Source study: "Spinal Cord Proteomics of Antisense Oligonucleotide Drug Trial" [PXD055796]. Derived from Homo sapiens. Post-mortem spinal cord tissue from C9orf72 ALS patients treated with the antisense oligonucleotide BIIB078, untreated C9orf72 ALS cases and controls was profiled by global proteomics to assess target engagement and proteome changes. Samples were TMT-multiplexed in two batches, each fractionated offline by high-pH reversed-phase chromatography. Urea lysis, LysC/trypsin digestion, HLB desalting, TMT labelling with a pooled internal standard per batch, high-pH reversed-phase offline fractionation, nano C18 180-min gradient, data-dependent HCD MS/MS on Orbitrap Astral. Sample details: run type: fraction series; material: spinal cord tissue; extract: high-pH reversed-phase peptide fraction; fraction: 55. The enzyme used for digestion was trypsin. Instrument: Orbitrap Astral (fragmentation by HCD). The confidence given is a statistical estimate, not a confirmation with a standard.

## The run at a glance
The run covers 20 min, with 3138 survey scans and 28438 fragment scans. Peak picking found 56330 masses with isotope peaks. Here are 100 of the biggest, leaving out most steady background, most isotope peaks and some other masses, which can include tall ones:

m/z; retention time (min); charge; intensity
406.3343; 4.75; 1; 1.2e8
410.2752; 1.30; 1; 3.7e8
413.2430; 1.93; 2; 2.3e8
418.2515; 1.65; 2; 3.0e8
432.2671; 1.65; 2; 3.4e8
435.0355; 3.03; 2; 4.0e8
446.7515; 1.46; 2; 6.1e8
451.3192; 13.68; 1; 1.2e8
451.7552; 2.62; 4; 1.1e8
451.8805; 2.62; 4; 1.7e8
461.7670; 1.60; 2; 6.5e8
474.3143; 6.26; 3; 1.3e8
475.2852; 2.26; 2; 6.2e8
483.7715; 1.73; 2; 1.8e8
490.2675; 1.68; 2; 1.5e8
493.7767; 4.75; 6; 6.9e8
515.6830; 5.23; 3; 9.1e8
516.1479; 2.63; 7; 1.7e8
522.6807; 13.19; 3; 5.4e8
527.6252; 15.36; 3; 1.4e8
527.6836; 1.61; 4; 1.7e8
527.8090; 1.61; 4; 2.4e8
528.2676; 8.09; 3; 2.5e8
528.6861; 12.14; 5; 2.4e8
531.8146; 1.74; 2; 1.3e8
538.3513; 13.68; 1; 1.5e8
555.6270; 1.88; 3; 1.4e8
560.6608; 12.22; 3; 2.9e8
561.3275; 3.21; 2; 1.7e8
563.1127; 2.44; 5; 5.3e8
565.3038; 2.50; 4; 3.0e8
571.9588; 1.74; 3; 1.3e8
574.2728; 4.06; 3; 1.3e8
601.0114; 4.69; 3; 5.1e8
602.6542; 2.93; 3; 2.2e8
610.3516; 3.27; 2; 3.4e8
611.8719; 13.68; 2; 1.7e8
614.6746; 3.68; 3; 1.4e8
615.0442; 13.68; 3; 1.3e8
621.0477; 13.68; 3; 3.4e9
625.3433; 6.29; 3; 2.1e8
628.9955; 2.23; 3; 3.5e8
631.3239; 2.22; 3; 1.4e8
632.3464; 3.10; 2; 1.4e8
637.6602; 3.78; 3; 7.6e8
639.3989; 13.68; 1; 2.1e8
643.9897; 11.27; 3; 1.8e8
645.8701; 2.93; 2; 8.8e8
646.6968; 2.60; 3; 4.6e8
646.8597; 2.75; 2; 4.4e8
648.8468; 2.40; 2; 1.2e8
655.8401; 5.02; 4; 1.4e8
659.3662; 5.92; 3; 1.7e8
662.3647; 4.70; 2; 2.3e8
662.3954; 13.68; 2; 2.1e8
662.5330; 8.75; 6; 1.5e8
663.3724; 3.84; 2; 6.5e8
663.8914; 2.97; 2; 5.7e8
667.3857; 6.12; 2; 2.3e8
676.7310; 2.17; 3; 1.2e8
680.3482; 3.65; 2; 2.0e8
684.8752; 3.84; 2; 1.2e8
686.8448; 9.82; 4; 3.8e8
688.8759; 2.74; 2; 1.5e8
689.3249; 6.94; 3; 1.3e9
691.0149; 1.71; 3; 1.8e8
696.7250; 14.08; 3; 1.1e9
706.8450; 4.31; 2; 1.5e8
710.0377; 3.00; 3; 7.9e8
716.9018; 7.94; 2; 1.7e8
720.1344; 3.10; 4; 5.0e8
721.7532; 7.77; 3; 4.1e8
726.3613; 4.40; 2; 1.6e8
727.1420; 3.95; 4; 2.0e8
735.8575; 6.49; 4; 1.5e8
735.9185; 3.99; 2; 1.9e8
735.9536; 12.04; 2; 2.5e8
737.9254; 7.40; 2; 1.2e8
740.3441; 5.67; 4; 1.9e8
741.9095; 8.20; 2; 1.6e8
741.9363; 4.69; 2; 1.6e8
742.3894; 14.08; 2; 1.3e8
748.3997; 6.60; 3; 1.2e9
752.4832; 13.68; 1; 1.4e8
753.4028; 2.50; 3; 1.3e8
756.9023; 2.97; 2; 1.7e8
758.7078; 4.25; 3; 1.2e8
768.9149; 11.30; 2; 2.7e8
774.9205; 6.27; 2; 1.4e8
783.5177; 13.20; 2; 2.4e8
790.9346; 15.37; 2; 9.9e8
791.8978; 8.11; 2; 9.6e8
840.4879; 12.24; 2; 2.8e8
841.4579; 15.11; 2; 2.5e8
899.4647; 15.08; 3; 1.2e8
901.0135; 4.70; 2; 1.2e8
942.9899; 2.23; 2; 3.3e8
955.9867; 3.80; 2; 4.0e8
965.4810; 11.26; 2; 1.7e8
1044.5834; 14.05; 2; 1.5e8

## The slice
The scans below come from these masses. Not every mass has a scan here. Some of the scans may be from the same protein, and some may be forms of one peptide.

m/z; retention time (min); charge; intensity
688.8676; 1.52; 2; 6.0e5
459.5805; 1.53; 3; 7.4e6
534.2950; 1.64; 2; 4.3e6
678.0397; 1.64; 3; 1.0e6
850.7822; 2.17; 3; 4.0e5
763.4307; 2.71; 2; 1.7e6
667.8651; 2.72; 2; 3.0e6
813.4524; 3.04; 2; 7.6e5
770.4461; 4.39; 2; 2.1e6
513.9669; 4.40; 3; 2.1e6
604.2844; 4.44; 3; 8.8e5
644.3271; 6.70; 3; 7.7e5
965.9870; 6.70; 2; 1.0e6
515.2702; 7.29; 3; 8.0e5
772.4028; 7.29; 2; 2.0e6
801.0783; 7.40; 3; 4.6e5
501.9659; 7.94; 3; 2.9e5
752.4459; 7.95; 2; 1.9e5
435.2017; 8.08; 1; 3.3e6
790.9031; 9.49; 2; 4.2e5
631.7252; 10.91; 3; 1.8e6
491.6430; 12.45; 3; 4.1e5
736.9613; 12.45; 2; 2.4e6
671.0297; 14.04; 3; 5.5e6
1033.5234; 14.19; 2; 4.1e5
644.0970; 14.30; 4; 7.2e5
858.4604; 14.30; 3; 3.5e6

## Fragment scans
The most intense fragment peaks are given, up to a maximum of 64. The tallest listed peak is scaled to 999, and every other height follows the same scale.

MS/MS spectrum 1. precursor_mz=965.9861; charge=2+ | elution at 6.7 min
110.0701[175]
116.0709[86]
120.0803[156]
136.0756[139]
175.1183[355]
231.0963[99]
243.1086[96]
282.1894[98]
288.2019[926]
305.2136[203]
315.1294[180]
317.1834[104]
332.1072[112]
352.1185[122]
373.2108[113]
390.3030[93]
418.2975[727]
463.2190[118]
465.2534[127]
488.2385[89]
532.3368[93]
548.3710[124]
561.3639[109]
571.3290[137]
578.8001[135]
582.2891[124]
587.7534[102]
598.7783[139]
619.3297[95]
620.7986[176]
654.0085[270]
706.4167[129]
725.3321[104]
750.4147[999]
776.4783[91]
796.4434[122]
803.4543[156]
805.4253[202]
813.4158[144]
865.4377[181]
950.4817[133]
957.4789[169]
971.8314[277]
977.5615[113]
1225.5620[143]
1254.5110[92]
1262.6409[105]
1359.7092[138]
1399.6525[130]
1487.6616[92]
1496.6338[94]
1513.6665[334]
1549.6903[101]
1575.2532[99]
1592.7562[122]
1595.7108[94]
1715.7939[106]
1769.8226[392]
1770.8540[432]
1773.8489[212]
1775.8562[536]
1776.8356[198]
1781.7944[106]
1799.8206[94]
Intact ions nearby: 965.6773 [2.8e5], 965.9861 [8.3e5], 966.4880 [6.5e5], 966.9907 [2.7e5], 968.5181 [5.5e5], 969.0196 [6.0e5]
Best candidate: [TMTpro]-LNSSGSSEDSFVEIR, probability 99%
Peak annotations: 120.0803 immonium F, 175.1183 y1+, 288.2019 y2+, 305.2136 cleaved tag, 332.1072 int SED, 390.3030 a1+, 418.2975 b1+, 463.2190 int SFVE, 532.3368 b2+, 750.4147 y6+, 865.4377 y7+, 957.4789 precursor-NH3++, 1225.5620 y11+, 1496.6338 y14-NH3+, 1513.6665 y14+

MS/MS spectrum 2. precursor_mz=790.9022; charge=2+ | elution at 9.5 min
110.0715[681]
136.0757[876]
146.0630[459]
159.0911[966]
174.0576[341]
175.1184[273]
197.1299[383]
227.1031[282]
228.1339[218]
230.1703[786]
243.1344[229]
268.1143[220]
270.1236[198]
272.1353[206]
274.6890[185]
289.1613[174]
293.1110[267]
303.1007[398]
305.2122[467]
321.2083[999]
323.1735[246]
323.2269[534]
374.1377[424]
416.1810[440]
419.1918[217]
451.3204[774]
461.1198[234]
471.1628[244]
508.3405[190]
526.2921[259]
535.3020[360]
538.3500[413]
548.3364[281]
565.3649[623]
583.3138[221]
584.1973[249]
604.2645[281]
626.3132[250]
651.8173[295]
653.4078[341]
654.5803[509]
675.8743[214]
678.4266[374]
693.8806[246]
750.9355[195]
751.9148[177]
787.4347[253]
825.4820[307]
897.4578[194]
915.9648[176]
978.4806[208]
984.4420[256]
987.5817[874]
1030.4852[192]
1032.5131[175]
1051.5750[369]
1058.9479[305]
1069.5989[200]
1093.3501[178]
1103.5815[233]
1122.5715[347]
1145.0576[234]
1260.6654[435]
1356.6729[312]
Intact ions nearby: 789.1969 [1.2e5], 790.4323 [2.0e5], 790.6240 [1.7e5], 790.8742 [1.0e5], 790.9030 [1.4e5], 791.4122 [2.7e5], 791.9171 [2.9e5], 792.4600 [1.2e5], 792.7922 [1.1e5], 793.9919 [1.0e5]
Best candidate: [Acetyl]-MEINPEM[Oxidation]LNK[TMTpro], probability 99%
Peak annotations: 146.0630 a1+, 174.0576 b1+, 303.1007 b2+, 305.2122 cleaved tag, 416.1810 b3+, 451.3204 y1+, 526.2921 y6++, 548.3364 y2-NH3+, 565.3649 y2+, 583.3138 y7++, 825.4820 y4+, 987.5817 y6-CH4SO+, 1051.5750 y6+

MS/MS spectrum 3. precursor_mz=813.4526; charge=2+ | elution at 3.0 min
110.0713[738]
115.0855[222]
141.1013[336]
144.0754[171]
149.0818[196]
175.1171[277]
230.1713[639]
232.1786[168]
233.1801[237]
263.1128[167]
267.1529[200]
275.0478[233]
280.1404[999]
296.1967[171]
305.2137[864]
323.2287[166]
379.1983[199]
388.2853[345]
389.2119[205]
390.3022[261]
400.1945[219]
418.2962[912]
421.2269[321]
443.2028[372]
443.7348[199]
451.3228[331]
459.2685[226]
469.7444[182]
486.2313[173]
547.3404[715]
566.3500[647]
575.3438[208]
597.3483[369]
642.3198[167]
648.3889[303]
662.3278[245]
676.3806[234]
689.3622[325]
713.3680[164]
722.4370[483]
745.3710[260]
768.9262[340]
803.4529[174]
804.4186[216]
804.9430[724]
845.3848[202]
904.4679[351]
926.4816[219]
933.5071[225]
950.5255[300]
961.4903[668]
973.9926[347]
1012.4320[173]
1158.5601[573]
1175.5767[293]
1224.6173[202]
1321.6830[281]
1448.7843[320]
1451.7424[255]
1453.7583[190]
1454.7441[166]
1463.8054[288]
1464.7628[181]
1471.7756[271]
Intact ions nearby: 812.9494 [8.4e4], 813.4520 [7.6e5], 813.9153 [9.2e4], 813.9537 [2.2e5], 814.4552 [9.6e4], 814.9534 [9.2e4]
Best candidate: [TMTpro]-LEENNGVDK[TMTpro], probability 50% or [TMTpro]-IEENNGVDK[TMTpro], probability 50%
Peak annotations under the best match: 305.2137 cleaved tag, 390.3022 a1+, 418.2962 b1+, 451.3228 y1+, 547.3404 b2+, 566.3500 y2+, 648.3889 a3+, 676.3806 b3+, 722.4370 y4+, 804.9430 precursor-NH3++, 904.4679 b5+, 933.5071 y6-NH3+, 950.5255 y6+, 961.4903 b6+, 1158.5601 b8-NH3+, 1175.5767 b8+

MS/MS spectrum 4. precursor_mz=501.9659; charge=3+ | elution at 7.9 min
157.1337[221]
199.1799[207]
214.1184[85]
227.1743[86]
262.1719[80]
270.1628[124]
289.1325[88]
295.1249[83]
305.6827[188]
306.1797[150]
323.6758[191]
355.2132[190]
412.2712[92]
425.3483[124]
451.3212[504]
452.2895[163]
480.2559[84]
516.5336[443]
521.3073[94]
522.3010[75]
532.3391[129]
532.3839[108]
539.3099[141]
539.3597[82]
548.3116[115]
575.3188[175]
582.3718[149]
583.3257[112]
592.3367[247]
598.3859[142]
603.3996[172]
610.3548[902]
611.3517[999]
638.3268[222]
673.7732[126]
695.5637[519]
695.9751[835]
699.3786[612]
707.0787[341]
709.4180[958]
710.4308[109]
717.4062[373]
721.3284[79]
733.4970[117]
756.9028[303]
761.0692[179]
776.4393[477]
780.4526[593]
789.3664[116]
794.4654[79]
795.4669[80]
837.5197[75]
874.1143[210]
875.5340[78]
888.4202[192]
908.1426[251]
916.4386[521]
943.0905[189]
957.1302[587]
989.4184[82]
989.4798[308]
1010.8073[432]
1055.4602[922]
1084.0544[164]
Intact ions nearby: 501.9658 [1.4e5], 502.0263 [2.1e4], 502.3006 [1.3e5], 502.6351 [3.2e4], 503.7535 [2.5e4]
Best candidate: [TMTpro]-FSAVALC[Carbamidomethyl]K[TMTpro], probability 99%
Peak annotations: 306.1797 y2++, 451.3212 y1+, 452.2895 b1+, 521.3073 b2-H2O+, 539.3099 b2+, 592.3367 b3-H2O+, 610.3548 b3+, 611.3517 y2+, 709.4180 b4+, 780.4526 b5+, 795.4669 y4+, 875.5340 b6-H2O+

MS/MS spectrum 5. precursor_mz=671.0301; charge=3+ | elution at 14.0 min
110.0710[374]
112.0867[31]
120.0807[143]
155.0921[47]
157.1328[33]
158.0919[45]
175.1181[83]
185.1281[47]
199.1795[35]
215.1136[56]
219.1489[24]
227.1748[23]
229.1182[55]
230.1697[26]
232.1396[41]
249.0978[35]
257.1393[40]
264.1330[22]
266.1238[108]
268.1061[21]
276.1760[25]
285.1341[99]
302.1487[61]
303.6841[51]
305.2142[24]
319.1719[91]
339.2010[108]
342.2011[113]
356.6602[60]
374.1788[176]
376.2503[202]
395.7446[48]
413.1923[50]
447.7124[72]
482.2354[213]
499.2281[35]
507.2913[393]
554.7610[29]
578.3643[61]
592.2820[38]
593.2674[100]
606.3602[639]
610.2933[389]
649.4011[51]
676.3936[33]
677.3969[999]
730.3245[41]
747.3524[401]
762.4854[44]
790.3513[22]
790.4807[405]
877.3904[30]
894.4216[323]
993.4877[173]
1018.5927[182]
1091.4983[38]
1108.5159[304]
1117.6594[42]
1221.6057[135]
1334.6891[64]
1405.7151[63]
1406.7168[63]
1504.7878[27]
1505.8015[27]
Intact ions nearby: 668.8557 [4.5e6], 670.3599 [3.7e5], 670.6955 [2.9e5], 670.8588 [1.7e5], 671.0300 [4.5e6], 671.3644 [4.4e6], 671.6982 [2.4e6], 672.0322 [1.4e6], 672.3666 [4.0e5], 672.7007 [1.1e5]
Best candidate: [TMTpro]-AMVALIDVFHQYSGR, probability 99%
Peak annotations: 110.0710 immonium H, 112.0867 immonium R-NH3, 120.0807 immonium F, 157.1328 int AL-CO, 158.0919 y1-NH3+, 175.1181 y1+, 185.1281 int AL, 199.1795 int LI-CO, 215.1136 y2-NH3+, 227.1748 int LI, 229.1182 int ID, 232.1396 y2+, 257.1393 int FH-CO, 266.1238 int HQ, 285.1341 int FH, 302.1487 y3-NH3+, 305.2142 cleaved tag, 319.1719 y3+, 342.2011 int LID, 374.1788 y6++, 376.2503 b1+, 413.1923 int FHQ, 447.7124 y7++, 482.2354 y4+, 499.2281 int DVFH, 507.2913 b2+, 554.7610 y9++, 578.3643 a3+, 592.2820 y5-H2O+, 593.2674 y5-NH3+, 606.3602 b3+, 610.2933 y5+, 649.4011 a4+, 677.3969 b4+, 730.3245 y6-NH3+, 747.3524 y6+, 762.4854 a5+, 790.4807 b5+, 877.3904 y7-NH3+, 894.4216 y7+, 993.4877 y8+, 1018.5927 b7+, 1091.4983 y9-NH3+, 1108.5159 y9+, 1117.6594 b8+, 1221.6057 y10+, 1334.6891 y11+, 1405.7151 y12+, 1406.7168 y12+ 13C, 1504.7878 y13+, 1505.8015 y13+ 13C

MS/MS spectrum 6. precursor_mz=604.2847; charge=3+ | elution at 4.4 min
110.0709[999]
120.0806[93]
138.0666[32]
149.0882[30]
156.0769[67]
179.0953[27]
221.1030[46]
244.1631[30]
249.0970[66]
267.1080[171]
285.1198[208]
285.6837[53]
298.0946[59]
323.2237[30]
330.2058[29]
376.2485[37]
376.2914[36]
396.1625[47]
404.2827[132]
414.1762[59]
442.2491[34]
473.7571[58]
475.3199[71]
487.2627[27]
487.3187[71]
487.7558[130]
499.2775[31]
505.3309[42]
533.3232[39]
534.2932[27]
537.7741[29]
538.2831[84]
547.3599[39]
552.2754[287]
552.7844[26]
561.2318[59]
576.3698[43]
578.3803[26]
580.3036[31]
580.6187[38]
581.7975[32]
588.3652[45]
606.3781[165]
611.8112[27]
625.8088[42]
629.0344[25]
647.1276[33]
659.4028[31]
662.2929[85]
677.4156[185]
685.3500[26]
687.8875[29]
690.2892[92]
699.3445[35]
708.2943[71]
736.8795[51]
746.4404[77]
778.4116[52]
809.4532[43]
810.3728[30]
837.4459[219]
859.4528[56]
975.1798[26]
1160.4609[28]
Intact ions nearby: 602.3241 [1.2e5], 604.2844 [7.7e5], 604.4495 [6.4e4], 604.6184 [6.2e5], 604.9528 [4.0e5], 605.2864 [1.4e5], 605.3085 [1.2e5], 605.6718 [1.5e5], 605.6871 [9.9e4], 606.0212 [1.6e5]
Best candidate: [TMTpro]-VTTAC[Carbamidomethyl]HEFFEHE, probability 99%
Peak annotations: 110.0709 immonium H, 120.0806 immonium F, 267.1080 y2-H2O+, 285.1198 y2+, 298.0946 int C[Carbamidomethyl]H, 376.2914 a1+, 404.2827 b1+, 414.1762 int HEF, 487.3187 b2-H2O+, 487.7558 b6++, 505.3309 b2+, 552.2754 b7++, 561.2318 y4+, 578.3803 a3+, 588.3652 b3-H2O+, 606.3781 b3+, 625.8088 b8++, 659.4028 b4-H2O+, 677.4156 b4+, 690.2892 y5-H2O+, 699.3445 b9++, 708.2943 y5+, 809.4532 a5+, 837.4459 b5+

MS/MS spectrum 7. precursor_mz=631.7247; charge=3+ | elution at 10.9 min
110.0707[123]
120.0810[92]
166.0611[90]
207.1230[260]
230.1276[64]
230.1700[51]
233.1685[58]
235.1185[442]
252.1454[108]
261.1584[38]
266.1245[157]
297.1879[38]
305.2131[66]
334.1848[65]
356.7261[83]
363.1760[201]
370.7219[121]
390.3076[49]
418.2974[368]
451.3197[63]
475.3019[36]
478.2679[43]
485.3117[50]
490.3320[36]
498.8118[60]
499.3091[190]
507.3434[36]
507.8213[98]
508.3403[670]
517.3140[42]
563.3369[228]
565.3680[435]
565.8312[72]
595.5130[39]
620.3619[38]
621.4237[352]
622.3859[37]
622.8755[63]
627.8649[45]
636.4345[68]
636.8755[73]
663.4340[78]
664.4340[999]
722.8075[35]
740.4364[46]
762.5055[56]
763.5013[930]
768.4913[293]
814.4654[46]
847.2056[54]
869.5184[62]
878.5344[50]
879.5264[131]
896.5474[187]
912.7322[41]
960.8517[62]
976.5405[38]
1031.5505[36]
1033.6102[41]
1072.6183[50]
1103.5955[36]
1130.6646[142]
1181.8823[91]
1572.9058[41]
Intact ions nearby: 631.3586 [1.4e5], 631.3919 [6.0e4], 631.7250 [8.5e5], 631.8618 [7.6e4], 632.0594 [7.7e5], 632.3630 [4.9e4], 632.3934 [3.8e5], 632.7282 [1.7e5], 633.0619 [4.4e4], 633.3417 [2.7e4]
Best candidate: [TMTpro]-IFVVPHQFIGK[TMTpro], probability 99%
Peak annotations: 110.0707 immonium H, 120.0810 immonium F, 207.1230 int PH-CO, 235.1185 int PH, 261.1584 int FI, 266.1245 int HQ, 305.2131 cleaved tag, 334.1848 int VPH, 363.1760 int PHQ, 390.3076 a1+, 418.2974 b1+, 451.3197 y1+, 490.3320 y2-H2O+, 499.3091 b6++, 508.3403 y2+, 517.3140 y6++, 563.3369 b7++, 565.3680 b2+, 565.8312 y7++, 621.4237 y3+, 627.8649 b8-H2O++, 636.4345 a3+, 636.8755 b8++, 664.4340 b3+, 763.5013 b4+, 768.4913 y4+, 879.5264 y5-NH3+, 896.5474 y5+, 1033.6102 y6+, 1130.6646 y7+

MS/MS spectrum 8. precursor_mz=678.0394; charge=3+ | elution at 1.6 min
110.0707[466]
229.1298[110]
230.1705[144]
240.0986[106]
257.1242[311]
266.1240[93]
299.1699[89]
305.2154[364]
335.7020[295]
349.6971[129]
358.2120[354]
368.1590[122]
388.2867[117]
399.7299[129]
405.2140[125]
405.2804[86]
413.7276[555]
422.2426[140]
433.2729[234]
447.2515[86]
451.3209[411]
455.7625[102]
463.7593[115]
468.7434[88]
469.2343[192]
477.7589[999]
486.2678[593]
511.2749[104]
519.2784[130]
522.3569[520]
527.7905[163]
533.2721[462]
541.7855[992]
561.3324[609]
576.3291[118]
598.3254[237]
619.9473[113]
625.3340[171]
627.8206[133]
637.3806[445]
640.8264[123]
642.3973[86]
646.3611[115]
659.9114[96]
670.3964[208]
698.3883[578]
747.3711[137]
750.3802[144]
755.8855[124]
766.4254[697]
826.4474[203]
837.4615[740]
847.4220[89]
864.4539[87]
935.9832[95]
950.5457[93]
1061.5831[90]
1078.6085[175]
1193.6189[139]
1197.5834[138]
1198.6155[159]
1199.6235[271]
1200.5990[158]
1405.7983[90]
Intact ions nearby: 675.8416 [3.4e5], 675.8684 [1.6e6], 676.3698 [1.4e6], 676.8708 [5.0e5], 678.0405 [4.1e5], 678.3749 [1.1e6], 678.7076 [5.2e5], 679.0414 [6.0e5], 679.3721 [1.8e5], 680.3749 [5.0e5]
Best candidate: [TMTpro]-QQHQQQLAEDAK[TMTpro], probability 99%
Peak annotations: 110.0707 immonium H, 229.1298 int QQ-CO, 257.1242 int QQ, 266.1240 int QH, 305.2154 cleaved tag, 349.6971 b3++, 405.2140 b4-NH3++, 405.2804 a1+, 413.7276 b4++, 433.2729 b1+, 451.3209 y1+, 477.7589 b5++, 522.3569 y2+, 533.2721 b6-NH3++, 541.7855 b6++, 561.3324 b2+, 598.3254 b7++, 625.3340 b8-NH3++, 637.3806 y3+, 670.3964 a3+, 698.3883 b3+, 747.3711 b10-NH3++, 755.8855 b10++, 766.4254 y4+, 826.4474 b4+, 837.4615 y5+, 950.5457 y6+, 1061.5831 y7-NH3+, 1078.6085 y7+

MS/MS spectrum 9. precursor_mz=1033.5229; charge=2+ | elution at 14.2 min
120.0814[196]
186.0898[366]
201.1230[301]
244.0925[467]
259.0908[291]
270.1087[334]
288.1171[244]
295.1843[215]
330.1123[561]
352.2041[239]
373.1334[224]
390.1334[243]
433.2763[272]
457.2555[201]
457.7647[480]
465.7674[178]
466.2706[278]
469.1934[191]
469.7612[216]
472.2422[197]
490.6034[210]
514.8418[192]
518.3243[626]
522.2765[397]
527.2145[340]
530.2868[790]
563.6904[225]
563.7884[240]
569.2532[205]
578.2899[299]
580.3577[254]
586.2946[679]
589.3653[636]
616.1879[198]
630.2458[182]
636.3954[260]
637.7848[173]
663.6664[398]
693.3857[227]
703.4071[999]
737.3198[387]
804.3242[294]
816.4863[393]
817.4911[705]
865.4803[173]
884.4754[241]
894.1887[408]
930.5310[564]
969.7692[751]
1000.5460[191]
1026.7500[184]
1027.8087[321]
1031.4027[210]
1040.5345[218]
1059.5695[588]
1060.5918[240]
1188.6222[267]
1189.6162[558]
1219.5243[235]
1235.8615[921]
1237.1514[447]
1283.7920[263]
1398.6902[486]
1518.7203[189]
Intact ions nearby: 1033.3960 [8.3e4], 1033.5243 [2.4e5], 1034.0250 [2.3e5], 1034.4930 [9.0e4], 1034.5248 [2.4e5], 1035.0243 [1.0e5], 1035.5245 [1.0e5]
Best candidate: [TMTpro]-NVANINEEMESLTANI, probability 85% or something else, probability 15%
Peak annotations: 518.3243 b2+, 589.3653 b3+, 703.4071 b4+, 816.4863 b5+, 930.5310 b6+, 1059.5695 b7+, 1188.6222 b8+, 1518.7203 b11-NH3+

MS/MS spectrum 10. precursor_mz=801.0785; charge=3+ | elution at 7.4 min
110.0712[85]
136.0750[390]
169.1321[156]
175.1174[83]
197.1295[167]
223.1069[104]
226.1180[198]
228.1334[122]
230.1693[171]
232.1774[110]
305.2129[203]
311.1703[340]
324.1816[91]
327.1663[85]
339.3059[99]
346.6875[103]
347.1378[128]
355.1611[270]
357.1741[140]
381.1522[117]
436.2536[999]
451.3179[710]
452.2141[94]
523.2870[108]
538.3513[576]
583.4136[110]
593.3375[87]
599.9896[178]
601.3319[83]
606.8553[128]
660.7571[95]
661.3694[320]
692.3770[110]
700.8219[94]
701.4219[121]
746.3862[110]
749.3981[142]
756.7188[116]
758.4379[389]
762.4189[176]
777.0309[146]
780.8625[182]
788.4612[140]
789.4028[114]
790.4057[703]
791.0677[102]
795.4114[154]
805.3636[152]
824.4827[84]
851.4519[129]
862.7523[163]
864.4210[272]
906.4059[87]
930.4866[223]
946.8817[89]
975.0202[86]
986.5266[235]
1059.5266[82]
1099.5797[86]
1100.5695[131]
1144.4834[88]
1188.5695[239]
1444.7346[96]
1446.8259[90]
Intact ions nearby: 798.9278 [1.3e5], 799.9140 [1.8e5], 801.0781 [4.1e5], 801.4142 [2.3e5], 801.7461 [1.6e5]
Best candidate: [TMTpro]-MPQEPVNIEEGDGYSK[TMTpro], probability 99%
Peak annotations: 136.0750 immonium Y, 169.1321 int PV-CO, 197.1295 int PV, 226.1180 int PQ, 228.1334 int NI, 305.2129 cleaved tag, 311.1703 int PVN, 355.1611 int PQE, 357.1741 int NIE, 436.2536 b1+, 451.3179 y1+, 452.2141 int PQEP, 538.3513 y2+, 661.3694 b3+, 701.4219 y3+, 758.4379 y4+, 790.4057 b4+, 795.4114 precursor-NH3+++, 930.4866 y6+, 986.5266 b6+, 1059.5266 y7+, 1100.5695 b7+, 1188.5695 y8+

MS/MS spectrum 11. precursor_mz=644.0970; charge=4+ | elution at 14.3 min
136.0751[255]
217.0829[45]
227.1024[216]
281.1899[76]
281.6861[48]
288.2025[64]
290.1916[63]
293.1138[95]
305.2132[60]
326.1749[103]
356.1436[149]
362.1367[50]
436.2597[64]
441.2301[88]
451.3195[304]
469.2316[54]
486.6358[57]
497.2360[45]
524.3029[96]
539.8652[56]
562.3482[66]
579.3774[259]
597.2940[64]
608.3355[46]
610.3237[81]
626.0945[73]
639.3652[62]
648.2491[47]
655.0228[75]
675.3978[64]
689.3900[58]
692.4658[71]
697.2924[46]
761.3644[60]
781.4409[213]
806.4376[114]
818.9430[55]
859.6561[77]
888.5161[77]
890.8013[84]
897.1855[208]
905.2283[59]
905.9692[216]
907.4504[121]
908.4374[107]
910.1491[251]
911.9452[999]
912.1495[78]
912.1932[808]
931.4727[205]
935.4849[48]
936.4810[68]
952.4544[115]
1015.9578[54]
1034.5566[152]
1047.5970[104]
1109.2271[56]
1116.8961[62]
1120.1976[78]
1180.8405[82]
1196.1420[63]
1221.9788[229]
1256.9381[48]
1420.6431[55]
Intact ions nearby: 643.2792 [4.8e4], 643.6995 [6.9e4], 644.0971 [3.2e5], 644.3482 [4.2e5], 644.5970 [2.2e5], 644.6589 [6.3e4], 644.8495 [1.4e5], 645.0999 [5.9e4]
Best candidate: LGPGGLDPVEVYESLPEELQK[TMTpro], probability 90%
Peak annotations: 136.0751 immonium Y, 290.1916 y2++, 305.2132 cleaved tag, 356.1436 int PEE, 451.3195 y1+, 469.2316 int LPEE, 524.3029 y6++, 562.3482 y2-NH3+, 579.3774 y2+, 610.3237 b7+, 692.4658 y3+, 806.4376 b9+, 935.4849 b10+, 1034.5566 b11+, 1047.5970 y6+

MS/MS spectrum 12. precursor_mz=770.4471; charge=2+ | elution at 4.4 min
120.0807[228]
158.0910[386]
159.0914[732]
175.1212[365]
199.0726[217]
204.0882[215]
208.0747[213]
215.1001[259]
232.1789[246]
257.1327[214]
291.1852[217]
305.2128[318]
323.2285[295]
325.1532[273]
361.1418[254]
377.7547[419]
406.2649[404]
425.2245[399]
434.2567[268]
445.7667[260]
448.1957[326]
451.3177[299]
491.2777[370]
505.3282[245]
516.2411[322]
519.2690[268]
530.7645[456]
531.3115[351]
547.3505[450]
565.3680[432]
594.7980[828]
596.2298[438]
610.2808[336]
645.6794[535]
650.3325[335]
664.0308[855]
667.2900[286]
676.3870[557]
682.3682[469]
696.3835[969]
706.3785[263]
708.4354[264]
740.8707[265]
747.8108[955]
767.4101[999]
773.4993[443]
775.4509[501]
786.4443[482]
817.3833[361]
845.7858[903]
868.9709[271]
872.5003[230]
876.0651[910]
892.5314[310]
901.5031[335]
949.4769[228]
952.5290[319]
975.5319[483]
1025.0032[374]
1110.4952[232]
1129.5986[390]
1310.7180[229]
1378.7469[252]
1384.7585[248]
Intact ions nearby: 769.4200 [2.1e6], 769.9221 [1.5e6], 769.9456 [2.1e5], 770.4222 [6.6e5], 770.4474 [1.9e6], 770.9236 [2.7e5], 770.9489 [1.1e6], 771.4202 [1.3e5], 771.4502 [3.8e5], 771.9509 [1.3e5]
Best candidate: [TMTpro]-ELEVAEGGK[TMTpro], probability 90%
Peak annotations: 305.2128 cleaved tag, 406.2649 a1+, 434.2567 b1+, 451.3177 y1+, 547.3505 b2+, 565.3680 y3+, 676.3870 b3+, 775.4509 b4+, 975.5319 b6+

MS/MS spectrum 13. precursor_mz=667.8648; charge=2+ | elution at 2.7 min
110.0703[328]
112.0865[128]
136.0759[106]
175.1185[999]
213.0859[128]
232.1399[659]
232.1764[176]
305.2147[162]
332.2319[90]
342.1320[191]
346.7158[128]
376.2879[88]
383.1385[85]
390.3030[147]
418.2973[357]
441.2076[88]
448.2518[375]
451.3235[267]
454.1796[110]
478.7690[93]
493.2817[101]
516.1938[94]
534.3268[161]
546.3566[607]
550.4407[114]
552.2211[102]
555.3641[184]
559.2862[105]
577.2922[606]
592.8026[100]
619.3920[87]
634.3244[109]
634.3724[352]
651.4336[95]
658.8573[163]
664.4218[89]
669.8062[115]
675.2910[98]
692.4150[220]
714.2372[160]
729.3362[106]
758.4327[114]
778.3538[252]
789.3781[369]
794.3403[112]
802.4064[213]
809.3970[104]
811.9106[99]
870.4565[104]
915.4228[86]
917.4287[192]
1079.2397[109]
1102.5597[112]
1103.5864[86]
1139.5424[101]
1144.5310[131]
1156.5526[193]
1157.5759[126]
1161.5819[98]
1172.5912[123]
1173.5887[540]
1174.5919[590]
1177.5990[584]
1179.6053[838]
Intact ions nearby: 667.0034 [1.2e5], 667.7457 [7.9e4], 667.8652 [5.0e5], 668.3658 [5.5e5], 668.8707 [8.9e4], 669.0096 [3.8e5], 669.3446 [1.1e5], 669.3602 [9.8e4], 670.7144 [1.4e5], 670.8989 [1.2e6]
Best candidate: [TMTpro]-LGAPDESSVR, probability 99%
Peak annotations: 112.0865 immonium R-NH3, 175.1185 y1+, 305.2147 cleaved tag, 390.3030 a1+, 418.2973 b1+, 448.2518 y4+, 516.1938 int PDESS, 546.3566 b3+, 559.2862 y5-H2O+, 577.2922 y5+, 658.8573 precursor-H2O++, 675.2910 y6-NH3+, 758.4327 b5+, 789.3781 y7+, 917.4287 y9+

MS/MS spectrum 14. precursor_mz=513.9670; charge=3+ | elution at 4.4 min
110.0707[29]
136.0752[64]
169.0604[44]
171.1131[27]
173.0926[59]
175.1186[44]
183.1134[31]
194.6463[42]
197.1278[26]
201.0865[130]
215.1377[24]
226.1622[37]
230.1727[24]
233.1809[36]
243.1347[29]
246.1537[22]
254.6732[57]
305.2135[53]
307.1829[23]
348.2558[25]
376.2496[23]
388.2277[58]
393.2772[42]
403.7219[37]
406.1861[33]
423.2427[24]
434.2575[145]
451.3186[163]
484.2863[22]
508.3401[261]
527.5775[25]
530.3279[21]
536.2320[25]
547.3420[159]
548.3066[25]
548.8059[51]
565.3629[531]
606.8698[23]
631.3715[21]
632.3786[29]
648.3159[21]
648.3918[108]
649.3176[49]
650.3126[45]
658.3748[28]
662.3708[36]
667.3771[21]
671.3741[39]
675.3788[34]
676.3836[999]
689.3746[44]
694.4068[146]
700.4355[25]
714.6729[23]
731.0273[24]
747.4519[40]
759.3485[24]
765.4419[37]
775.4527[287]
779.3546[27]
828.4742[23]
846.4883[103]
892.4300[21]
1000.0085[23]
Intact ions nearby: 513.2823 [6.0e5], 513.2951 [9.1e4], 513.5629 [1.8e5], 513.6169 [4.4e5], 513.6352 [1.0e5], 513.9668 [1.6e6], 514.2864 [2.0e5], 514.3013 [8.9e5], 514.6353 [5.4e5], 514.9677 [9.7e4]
The same neutral mass as scan 12, at another charge and at about the same time. The peaks in common include scan 12's b1+, b2+, b3+, b4+, y1+ and y3+.
Best candidate: [TMTpro]-ELEVAEGGK[TMTpro], probability 99%
Peak annotations: 171.1131 int VA, 173.0926 int AE-CO, 201.0865 int AE, 215.1377 int LE-CO, 226.1622 y1++, 243.1347 int LE, 254.6732 y2++, 305.2135 cleaved tag, 434.2575 b1+, 451.3186 y1+, 508.3401 y2+, 547.3420 b2+, 565.3629 y3+, 648.3918 a3+, 658.3748 b3-H2O+, 676.3836 b3+, 694.4068 y4+, 747.4519 a4+, 765.4419 y5+, 775.4527 b4+, 828.4742 b5-H2O+, 846.4883 b5+

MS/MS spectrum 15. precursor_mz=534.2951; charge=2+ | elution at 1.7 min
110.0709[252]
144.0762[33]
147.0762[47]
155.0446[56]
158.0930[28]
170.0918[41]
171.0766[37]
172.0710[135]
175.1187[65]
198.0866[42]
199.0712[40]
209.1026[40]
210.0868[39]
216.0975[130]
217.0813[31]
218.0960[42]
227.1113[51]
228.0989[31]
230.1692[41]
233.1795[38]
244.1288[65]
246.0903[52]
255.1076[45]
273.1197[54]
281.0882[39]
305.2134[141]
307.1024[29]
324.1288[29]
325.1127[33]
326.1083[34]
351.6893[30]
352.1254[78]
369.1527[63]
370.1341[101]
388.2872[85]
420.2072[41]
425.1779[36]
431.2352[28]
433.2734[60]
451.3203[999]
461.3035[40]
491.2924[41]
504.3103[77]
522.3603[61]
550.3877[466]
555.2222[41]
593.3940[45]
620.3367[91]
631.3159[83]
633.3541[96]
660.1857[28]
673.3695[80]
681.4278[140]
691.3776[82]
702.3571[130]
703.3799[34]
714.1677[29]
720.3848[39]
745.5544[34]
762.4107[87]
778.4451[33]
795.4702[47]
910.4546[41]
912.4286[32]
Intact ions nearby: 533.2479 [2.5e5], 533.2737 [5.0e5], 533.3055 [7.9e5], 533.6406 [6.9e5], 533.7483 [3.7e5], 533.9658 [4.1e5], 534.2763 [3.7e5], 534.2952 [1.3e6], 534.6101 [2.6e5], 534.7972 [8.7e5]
Best candidate: GNTNMVK[TMTpro], probability 98%
Peak annotations: 144.0762 a2+, 155.0446 b2-NH3+, 172.0710 b2+, 198.0866 int NT-H2O, 216.0975 int NT, 218.0960 int NM-CO, 246.0903 int NM, 255.1076 b3-H2O+, 273.1197 b3+, 305.2134 cleaved tag, 369.1527 b4-H2O+, 370.1341 b4-NH3+, 451.3203 y1+, 550.3877 y2+, 681.4278 y3+, 778.4451 y4-NH3+, 795.4702 y4+

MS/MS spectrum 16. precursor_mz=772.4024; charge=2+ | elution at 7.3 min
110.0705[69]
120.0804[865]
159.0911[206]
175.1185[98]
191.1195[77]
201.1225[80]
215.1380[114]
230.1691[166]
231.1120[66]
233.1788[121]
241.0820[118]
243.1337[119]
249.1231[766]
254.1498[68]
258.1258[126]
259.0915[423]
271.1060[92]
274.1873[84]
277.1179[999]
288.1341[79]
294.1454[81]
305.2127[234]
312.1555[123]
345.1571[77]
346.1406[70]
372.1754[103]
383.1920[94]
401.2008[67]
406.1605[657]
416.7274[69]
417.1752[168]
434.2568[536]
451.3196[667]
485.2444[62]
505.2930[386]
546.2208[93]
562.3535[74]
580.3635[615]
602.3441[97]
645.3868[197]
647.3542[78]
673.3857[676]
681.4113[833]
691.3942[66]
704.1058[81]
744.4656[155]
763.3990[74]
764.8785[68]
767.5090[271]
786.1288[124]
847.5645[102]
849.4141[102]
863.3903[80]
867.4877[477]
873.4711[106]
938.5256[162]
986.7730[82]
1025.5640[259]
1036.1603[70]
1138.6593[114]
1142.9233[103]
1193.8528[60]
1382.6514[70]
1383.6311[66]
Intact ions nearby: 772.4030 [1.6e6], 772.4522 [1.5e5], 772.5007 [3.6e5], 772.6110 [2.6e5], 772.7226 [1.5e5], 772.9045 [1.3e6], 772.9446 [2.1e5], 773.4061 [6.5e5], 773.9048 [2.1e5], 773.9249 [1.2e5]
Best candidate: FEELSAWTEK[TMTpro], probability 99%
Peak annotations: 120.0804 immonium F, 159.0911 immonium W, 201.1225 int LS, 215.1380 int EL-CO, 241.0820 int EE-H2O, 243.1337 int EL, 249.1231 a2+, 258.1258 int AW, 259.0915 int EE, 277.1179 b2+, 288.1341 int WT, 305.2127 cleaved tag, 345.1571 int SAW, 372.1754 int EEL, 401.2008 int ELSA, 406.1605 b3+, 417.1752 int WTE, 451.3196 y1+, 562.3535 y2-H2O+, 580.3635 y2+, 681.4113 y3+, 763.3990 precursor-H2O++, 863.3903 b7+, 867.4877 y4+, 938.5256 y5+, 1025.5640 y6+

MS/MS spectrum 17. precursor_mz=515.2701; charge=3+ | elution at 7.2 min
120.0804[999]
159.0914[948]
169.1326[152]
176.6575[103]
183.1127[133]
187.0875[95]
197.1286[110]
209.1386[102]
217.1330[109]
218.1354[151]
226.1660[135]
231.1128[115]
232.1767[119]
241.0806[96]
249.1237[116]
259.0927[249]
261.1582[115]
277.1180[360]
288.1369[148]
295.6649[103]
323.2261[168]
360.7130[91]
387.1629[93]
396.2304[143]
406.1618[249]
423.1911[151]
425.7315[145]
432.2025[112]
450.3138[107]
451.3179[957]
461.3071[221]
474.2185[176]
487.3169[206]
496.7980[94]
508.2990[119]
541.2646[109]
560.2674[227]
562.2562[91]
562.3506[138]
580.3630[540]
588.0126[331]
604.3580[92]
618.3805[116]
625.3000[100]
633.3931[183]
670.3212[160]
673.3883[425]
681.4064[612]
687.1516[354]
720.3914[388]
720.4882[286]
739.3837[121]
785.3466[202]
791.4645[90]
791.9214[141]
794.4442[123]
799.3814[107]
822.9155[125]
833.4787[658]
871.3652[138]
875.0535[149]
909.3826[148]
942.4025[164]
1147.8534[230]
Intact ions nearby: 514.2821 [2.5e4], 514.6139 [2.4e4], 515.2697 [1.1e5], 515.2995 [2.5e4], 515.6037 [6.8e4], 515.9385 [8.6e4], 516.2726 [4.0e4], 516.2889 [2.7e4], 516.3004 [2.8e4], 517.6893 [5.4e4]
The same neutral mass as scan 16, in a different charge state and at about the same time. Recurring here: scan 16's b2+, b3+, y1+, y2+ and y3+.
Best candidate: FEELSAWTEK[TMTpro], probability 98%
Peak annotations: 120.0804 immonium F, 159.0914 immonium W, 226.1660 y1++, 249.1237 a2+, 277.1180 b2+, 406.1618 b3+, 425.7315 y4-NH3++, 451.3179 y1+, 562.3506 y2-H2O+, 580.3630 y2+, 681.4064 y3+

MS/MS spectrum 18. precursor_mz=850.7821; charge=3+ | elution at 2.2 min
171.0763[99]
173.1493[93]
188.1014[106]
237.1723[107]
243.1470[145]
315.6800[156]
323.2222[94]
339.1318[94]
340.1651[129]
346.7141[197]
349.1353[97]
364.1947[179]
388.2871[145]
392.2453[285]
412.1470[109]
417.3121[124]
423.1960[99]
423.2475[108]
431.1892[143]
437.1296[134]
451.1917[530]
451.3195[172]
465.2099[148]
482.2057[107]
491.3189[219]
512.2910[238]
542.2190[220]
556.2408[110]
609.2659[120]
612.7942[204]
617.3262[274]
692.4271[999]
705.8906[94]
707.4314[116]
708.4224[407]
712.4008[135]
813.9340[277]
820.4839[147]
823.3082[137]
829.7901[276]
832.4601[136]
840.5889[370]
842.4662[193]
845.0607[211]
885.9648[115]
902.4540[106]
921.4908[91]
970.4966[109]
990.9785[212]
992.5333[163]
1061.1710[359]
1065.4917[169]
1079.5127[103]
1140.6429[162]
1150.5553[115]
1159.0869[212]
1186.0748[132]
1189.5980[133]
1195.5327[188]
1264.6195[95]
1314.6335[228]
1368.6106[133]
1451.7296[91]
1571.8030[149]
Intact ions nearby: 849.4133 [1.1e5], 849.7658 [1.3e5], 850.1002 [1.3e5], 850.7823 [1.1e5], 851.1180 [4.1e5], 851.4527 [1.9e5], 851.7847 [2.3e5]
Best candidate: [TMTpro]-SVAGK[TMTpro]EDN[Deamidated]TDTDQEK[TMTpro], probability 55% or something else, probability 45%
Peak annotations: 392.2453 b1+, 451.3195 y1+, 491.3189 b2+, 705.8906 b8++, 708.4224 y3+, 813.9340 b10++

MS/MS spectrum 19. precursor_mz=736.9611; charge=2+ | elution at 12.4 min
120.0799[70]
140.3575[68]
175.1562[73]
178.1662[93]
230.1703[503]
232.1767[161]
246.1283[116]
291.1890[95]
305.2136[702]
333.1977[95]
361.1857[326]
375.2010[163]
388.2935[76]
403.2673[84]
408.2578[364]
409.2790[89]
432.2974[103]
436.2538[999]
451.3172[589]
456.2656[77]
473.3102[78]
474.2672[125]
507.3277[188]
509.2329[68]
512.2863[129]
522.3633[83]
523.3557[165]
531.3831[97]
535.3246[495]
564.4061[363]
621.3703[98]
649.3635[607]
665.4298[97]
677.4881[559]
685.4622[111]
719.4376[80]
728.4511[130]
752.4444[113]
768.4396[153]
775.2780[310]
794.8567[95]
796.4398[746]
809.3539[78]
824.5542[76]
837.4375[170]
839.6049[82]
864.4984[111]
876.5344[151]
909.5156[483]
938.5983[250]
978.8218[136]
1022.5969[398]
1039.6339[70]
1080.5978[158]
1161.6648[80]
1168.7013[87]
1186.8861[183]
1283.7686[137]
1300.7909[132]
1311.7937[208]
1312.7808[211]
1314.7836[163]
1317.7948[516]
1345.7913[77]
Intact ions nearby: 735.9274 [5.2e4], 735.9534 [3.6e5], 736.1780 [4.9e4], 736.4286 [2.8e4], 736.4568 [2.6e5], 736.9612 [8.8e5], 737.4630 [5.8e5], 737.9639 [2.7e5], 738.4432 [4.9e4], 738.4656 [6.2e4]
Best candidate: [TMTpro]-MVNFLLK[TMTpro], probability 99%
Peak annotations: 120.0799 immonium F, 305.2136 cleaved tag, 361.1857 int VNF, 375.2010 int NFL, 408.2578 a1+, 436.2538 b1+, 451.3172 y1+, 474.2672 int VNFL, 507.3277 a2+, 535.3246 b2+, 564.4061 y2+, 621.3703 a3+, 649.3635 b3+, 677.4881 y3+, 728.4511 precursor-NH3++, 768.4396 a4+, 796.4398 b4+, 824.5542 y4+, 909.5156 b5+, 938.5983 y5+, 1022.5969 b6+

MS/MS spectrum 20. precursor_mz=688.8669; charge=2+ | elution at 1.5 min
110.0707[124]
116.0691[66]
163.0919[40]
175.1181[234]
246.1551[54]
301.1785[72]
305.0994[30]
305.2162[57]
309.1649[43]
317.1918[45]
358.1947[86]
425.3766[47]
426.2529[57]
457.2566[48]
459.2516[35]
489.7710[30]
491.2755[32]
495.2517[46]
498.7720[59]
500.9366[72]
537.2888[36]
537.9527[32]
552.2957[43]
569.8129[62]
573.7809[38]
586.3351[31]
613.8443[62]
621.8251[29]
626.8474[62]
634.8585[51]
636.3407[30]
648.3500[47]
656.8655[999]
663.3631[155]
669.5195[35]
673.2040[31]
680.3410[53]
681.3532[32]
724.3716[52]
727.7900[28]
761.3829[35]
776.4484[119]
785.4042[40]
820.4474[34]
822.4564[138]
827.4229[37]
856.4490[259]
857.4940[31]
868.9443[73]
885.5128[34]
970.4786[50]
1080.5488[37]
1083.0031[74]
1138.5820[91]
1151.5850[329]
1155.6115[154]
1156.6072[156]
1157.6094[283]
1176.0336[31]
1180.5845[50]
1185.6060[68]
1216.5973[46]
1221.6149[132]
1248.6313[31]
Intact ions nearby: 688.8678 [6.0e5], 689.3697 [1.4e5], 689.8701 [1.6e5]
Best candidate: [TMTpro]-GETALHM[Oxidation]AAR, probability 99%
Peak annotations: 110.0707 immonium H, 175.1181 y1+, 246.1551 y2+, 317.1918 y3+, 457.2566 b6++, 491.2755 b2+, 537.2888 y5-CH4SO+, 656.8655 precursor-CH4SO++, 663.3631 b4+, 776.4484 b5+, 785.4042 y7+, 822.4564 y8-CH4SO+

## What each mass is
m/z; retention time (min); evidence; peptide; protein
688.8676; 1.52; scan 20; [TMTpro]-GETALHM[Oxidation]AAR; ANK2 (or a close relative)
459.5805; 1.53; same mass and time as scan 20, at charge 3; [TMTpro]-GETALHM[Oxidation]AAR; ANK2 (or a close relative)
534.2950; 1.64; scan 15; GNTNMVK[TMTpro]; ANK2
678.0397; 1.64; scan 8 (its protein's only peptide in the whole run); [TMTpro]-QQHQQQLAEDAK[TMTpro]; MICALL1 (rests on one peptide)
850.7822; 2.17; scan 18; [TMTpro]-SVAGK[TMTpro]EDN[Deamidated]TDTDQEK[TMTpro] (uncertain); KIF21A, if the peptide is right
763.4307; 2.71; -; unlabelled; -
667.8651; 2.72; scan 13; [TMTpro]-LGAPDESSVR; KIF21A
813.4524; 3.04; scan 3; [TMTpro]-LEENNGVDK[TMTpro] (I or L uncertain); SLC1A3 (or a close relative)
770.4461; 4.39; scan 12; [TMTpro]-ELEVAEGGK[TMTpro]; CDC37
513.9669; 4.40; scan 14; [TMTpro]-ELEVAEGGK[TMTpro]; CDC37
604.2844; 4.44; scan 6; [TMTpro]-VTTAC[Carbamidomethyl]HEFFEHE; S100B
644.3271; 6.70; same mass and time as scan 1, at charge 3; [TMTpro]-LNSSGSSEDSFVEIR; OPTN
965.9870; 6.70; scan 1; [TMTpro]-LNSSGSSEDSFVEIR; OPTN
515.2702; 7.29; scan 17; FEELSAWTEK[TMTpro]; OPTN
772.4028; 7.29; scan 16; FEELSAWTEK[TMTpro]; OPTN
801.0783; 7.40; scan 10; [TMTpro]-MPQEPVNIEEGDGYSK[TMTpro]; ANK2
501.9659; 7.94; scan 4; [TMTpro]-FSAVALC[Carbamidomethyl]K[TMTpro]; UCHL1
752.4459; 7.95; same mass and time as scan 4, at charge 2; [TMTpro]-FSAVALC[Carbamidomethyl]K[TMTpro]; UCHL1
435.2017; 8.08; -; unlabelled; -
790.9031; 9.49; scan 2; [Acetyl]-MEINPEM[Oxidation]LNK[TMTpro]; UCHL1
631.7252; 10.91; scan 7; [TMTpro]-IFVVPHQFIGK[TMTpro]; GPD1
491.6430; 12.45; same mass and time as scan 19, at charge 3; [TMTpro]-MVNFLLK[TMTpro]; ANK2
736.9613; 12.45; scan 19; [TMTpro]-MVNFLLK[TMTpro]; ANK2
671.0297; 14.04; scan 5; [TMTpro]-AMVALIDVFHQYSGR; S100B
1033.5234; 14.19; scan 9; [TMTpro]-NVANINEEMESLTANI; KIF21A
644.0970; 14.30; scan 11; LGPGGLDPVEVYESLPEELQK[TMTpro]; CDC37
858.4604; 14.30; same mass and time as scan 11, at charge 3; LGPGGLDPVEVYESLPEELQK[TMTpro]; CDC37

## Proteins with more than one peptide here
- Scans 1, 16 and 17: 2 peptides of Optineurin (OPTN, Q96CV9). These scans cover residues 69-78 and 168-182 of its 577 residues.
- Scans 2 and 4: 2 peptides of Ubiquitin carboxyl-terminal hydrolase isozyme L1 (UCHL1, P09936). These scans cover residues 6-15 and 214-221 of its 223 residues.
- Scans 5 and 6: 2 peptides of Protein S100-B (S100B, P04271). These scans cover residues 7-21 and 81-92 of its 92 residues.
- Scans 9 and 13: 2 peptides of Kinesin-like protein KIF21A (KIF21A, Q7Z4S6). These scans cover residues 2-11 and 981-996 of its 1674 residues. Scan 18 may belong here too.
- Scans 10, 15, 19 and 20: 4 peptides of Ankyrin-2 (ANK2, Q01484). These scans cover residues 277-283, 464-473, 743-749 and 3923-3938 of its 3957 residues. 1 of the peptides could also come from a close relative.
- Scans 11, 12 and 14: 2 peptides of Hsp90 co-chaperone Cdc37 (CDC37, Q16543). These scans cover residues 70-78 and 287-307 of its 378 residues.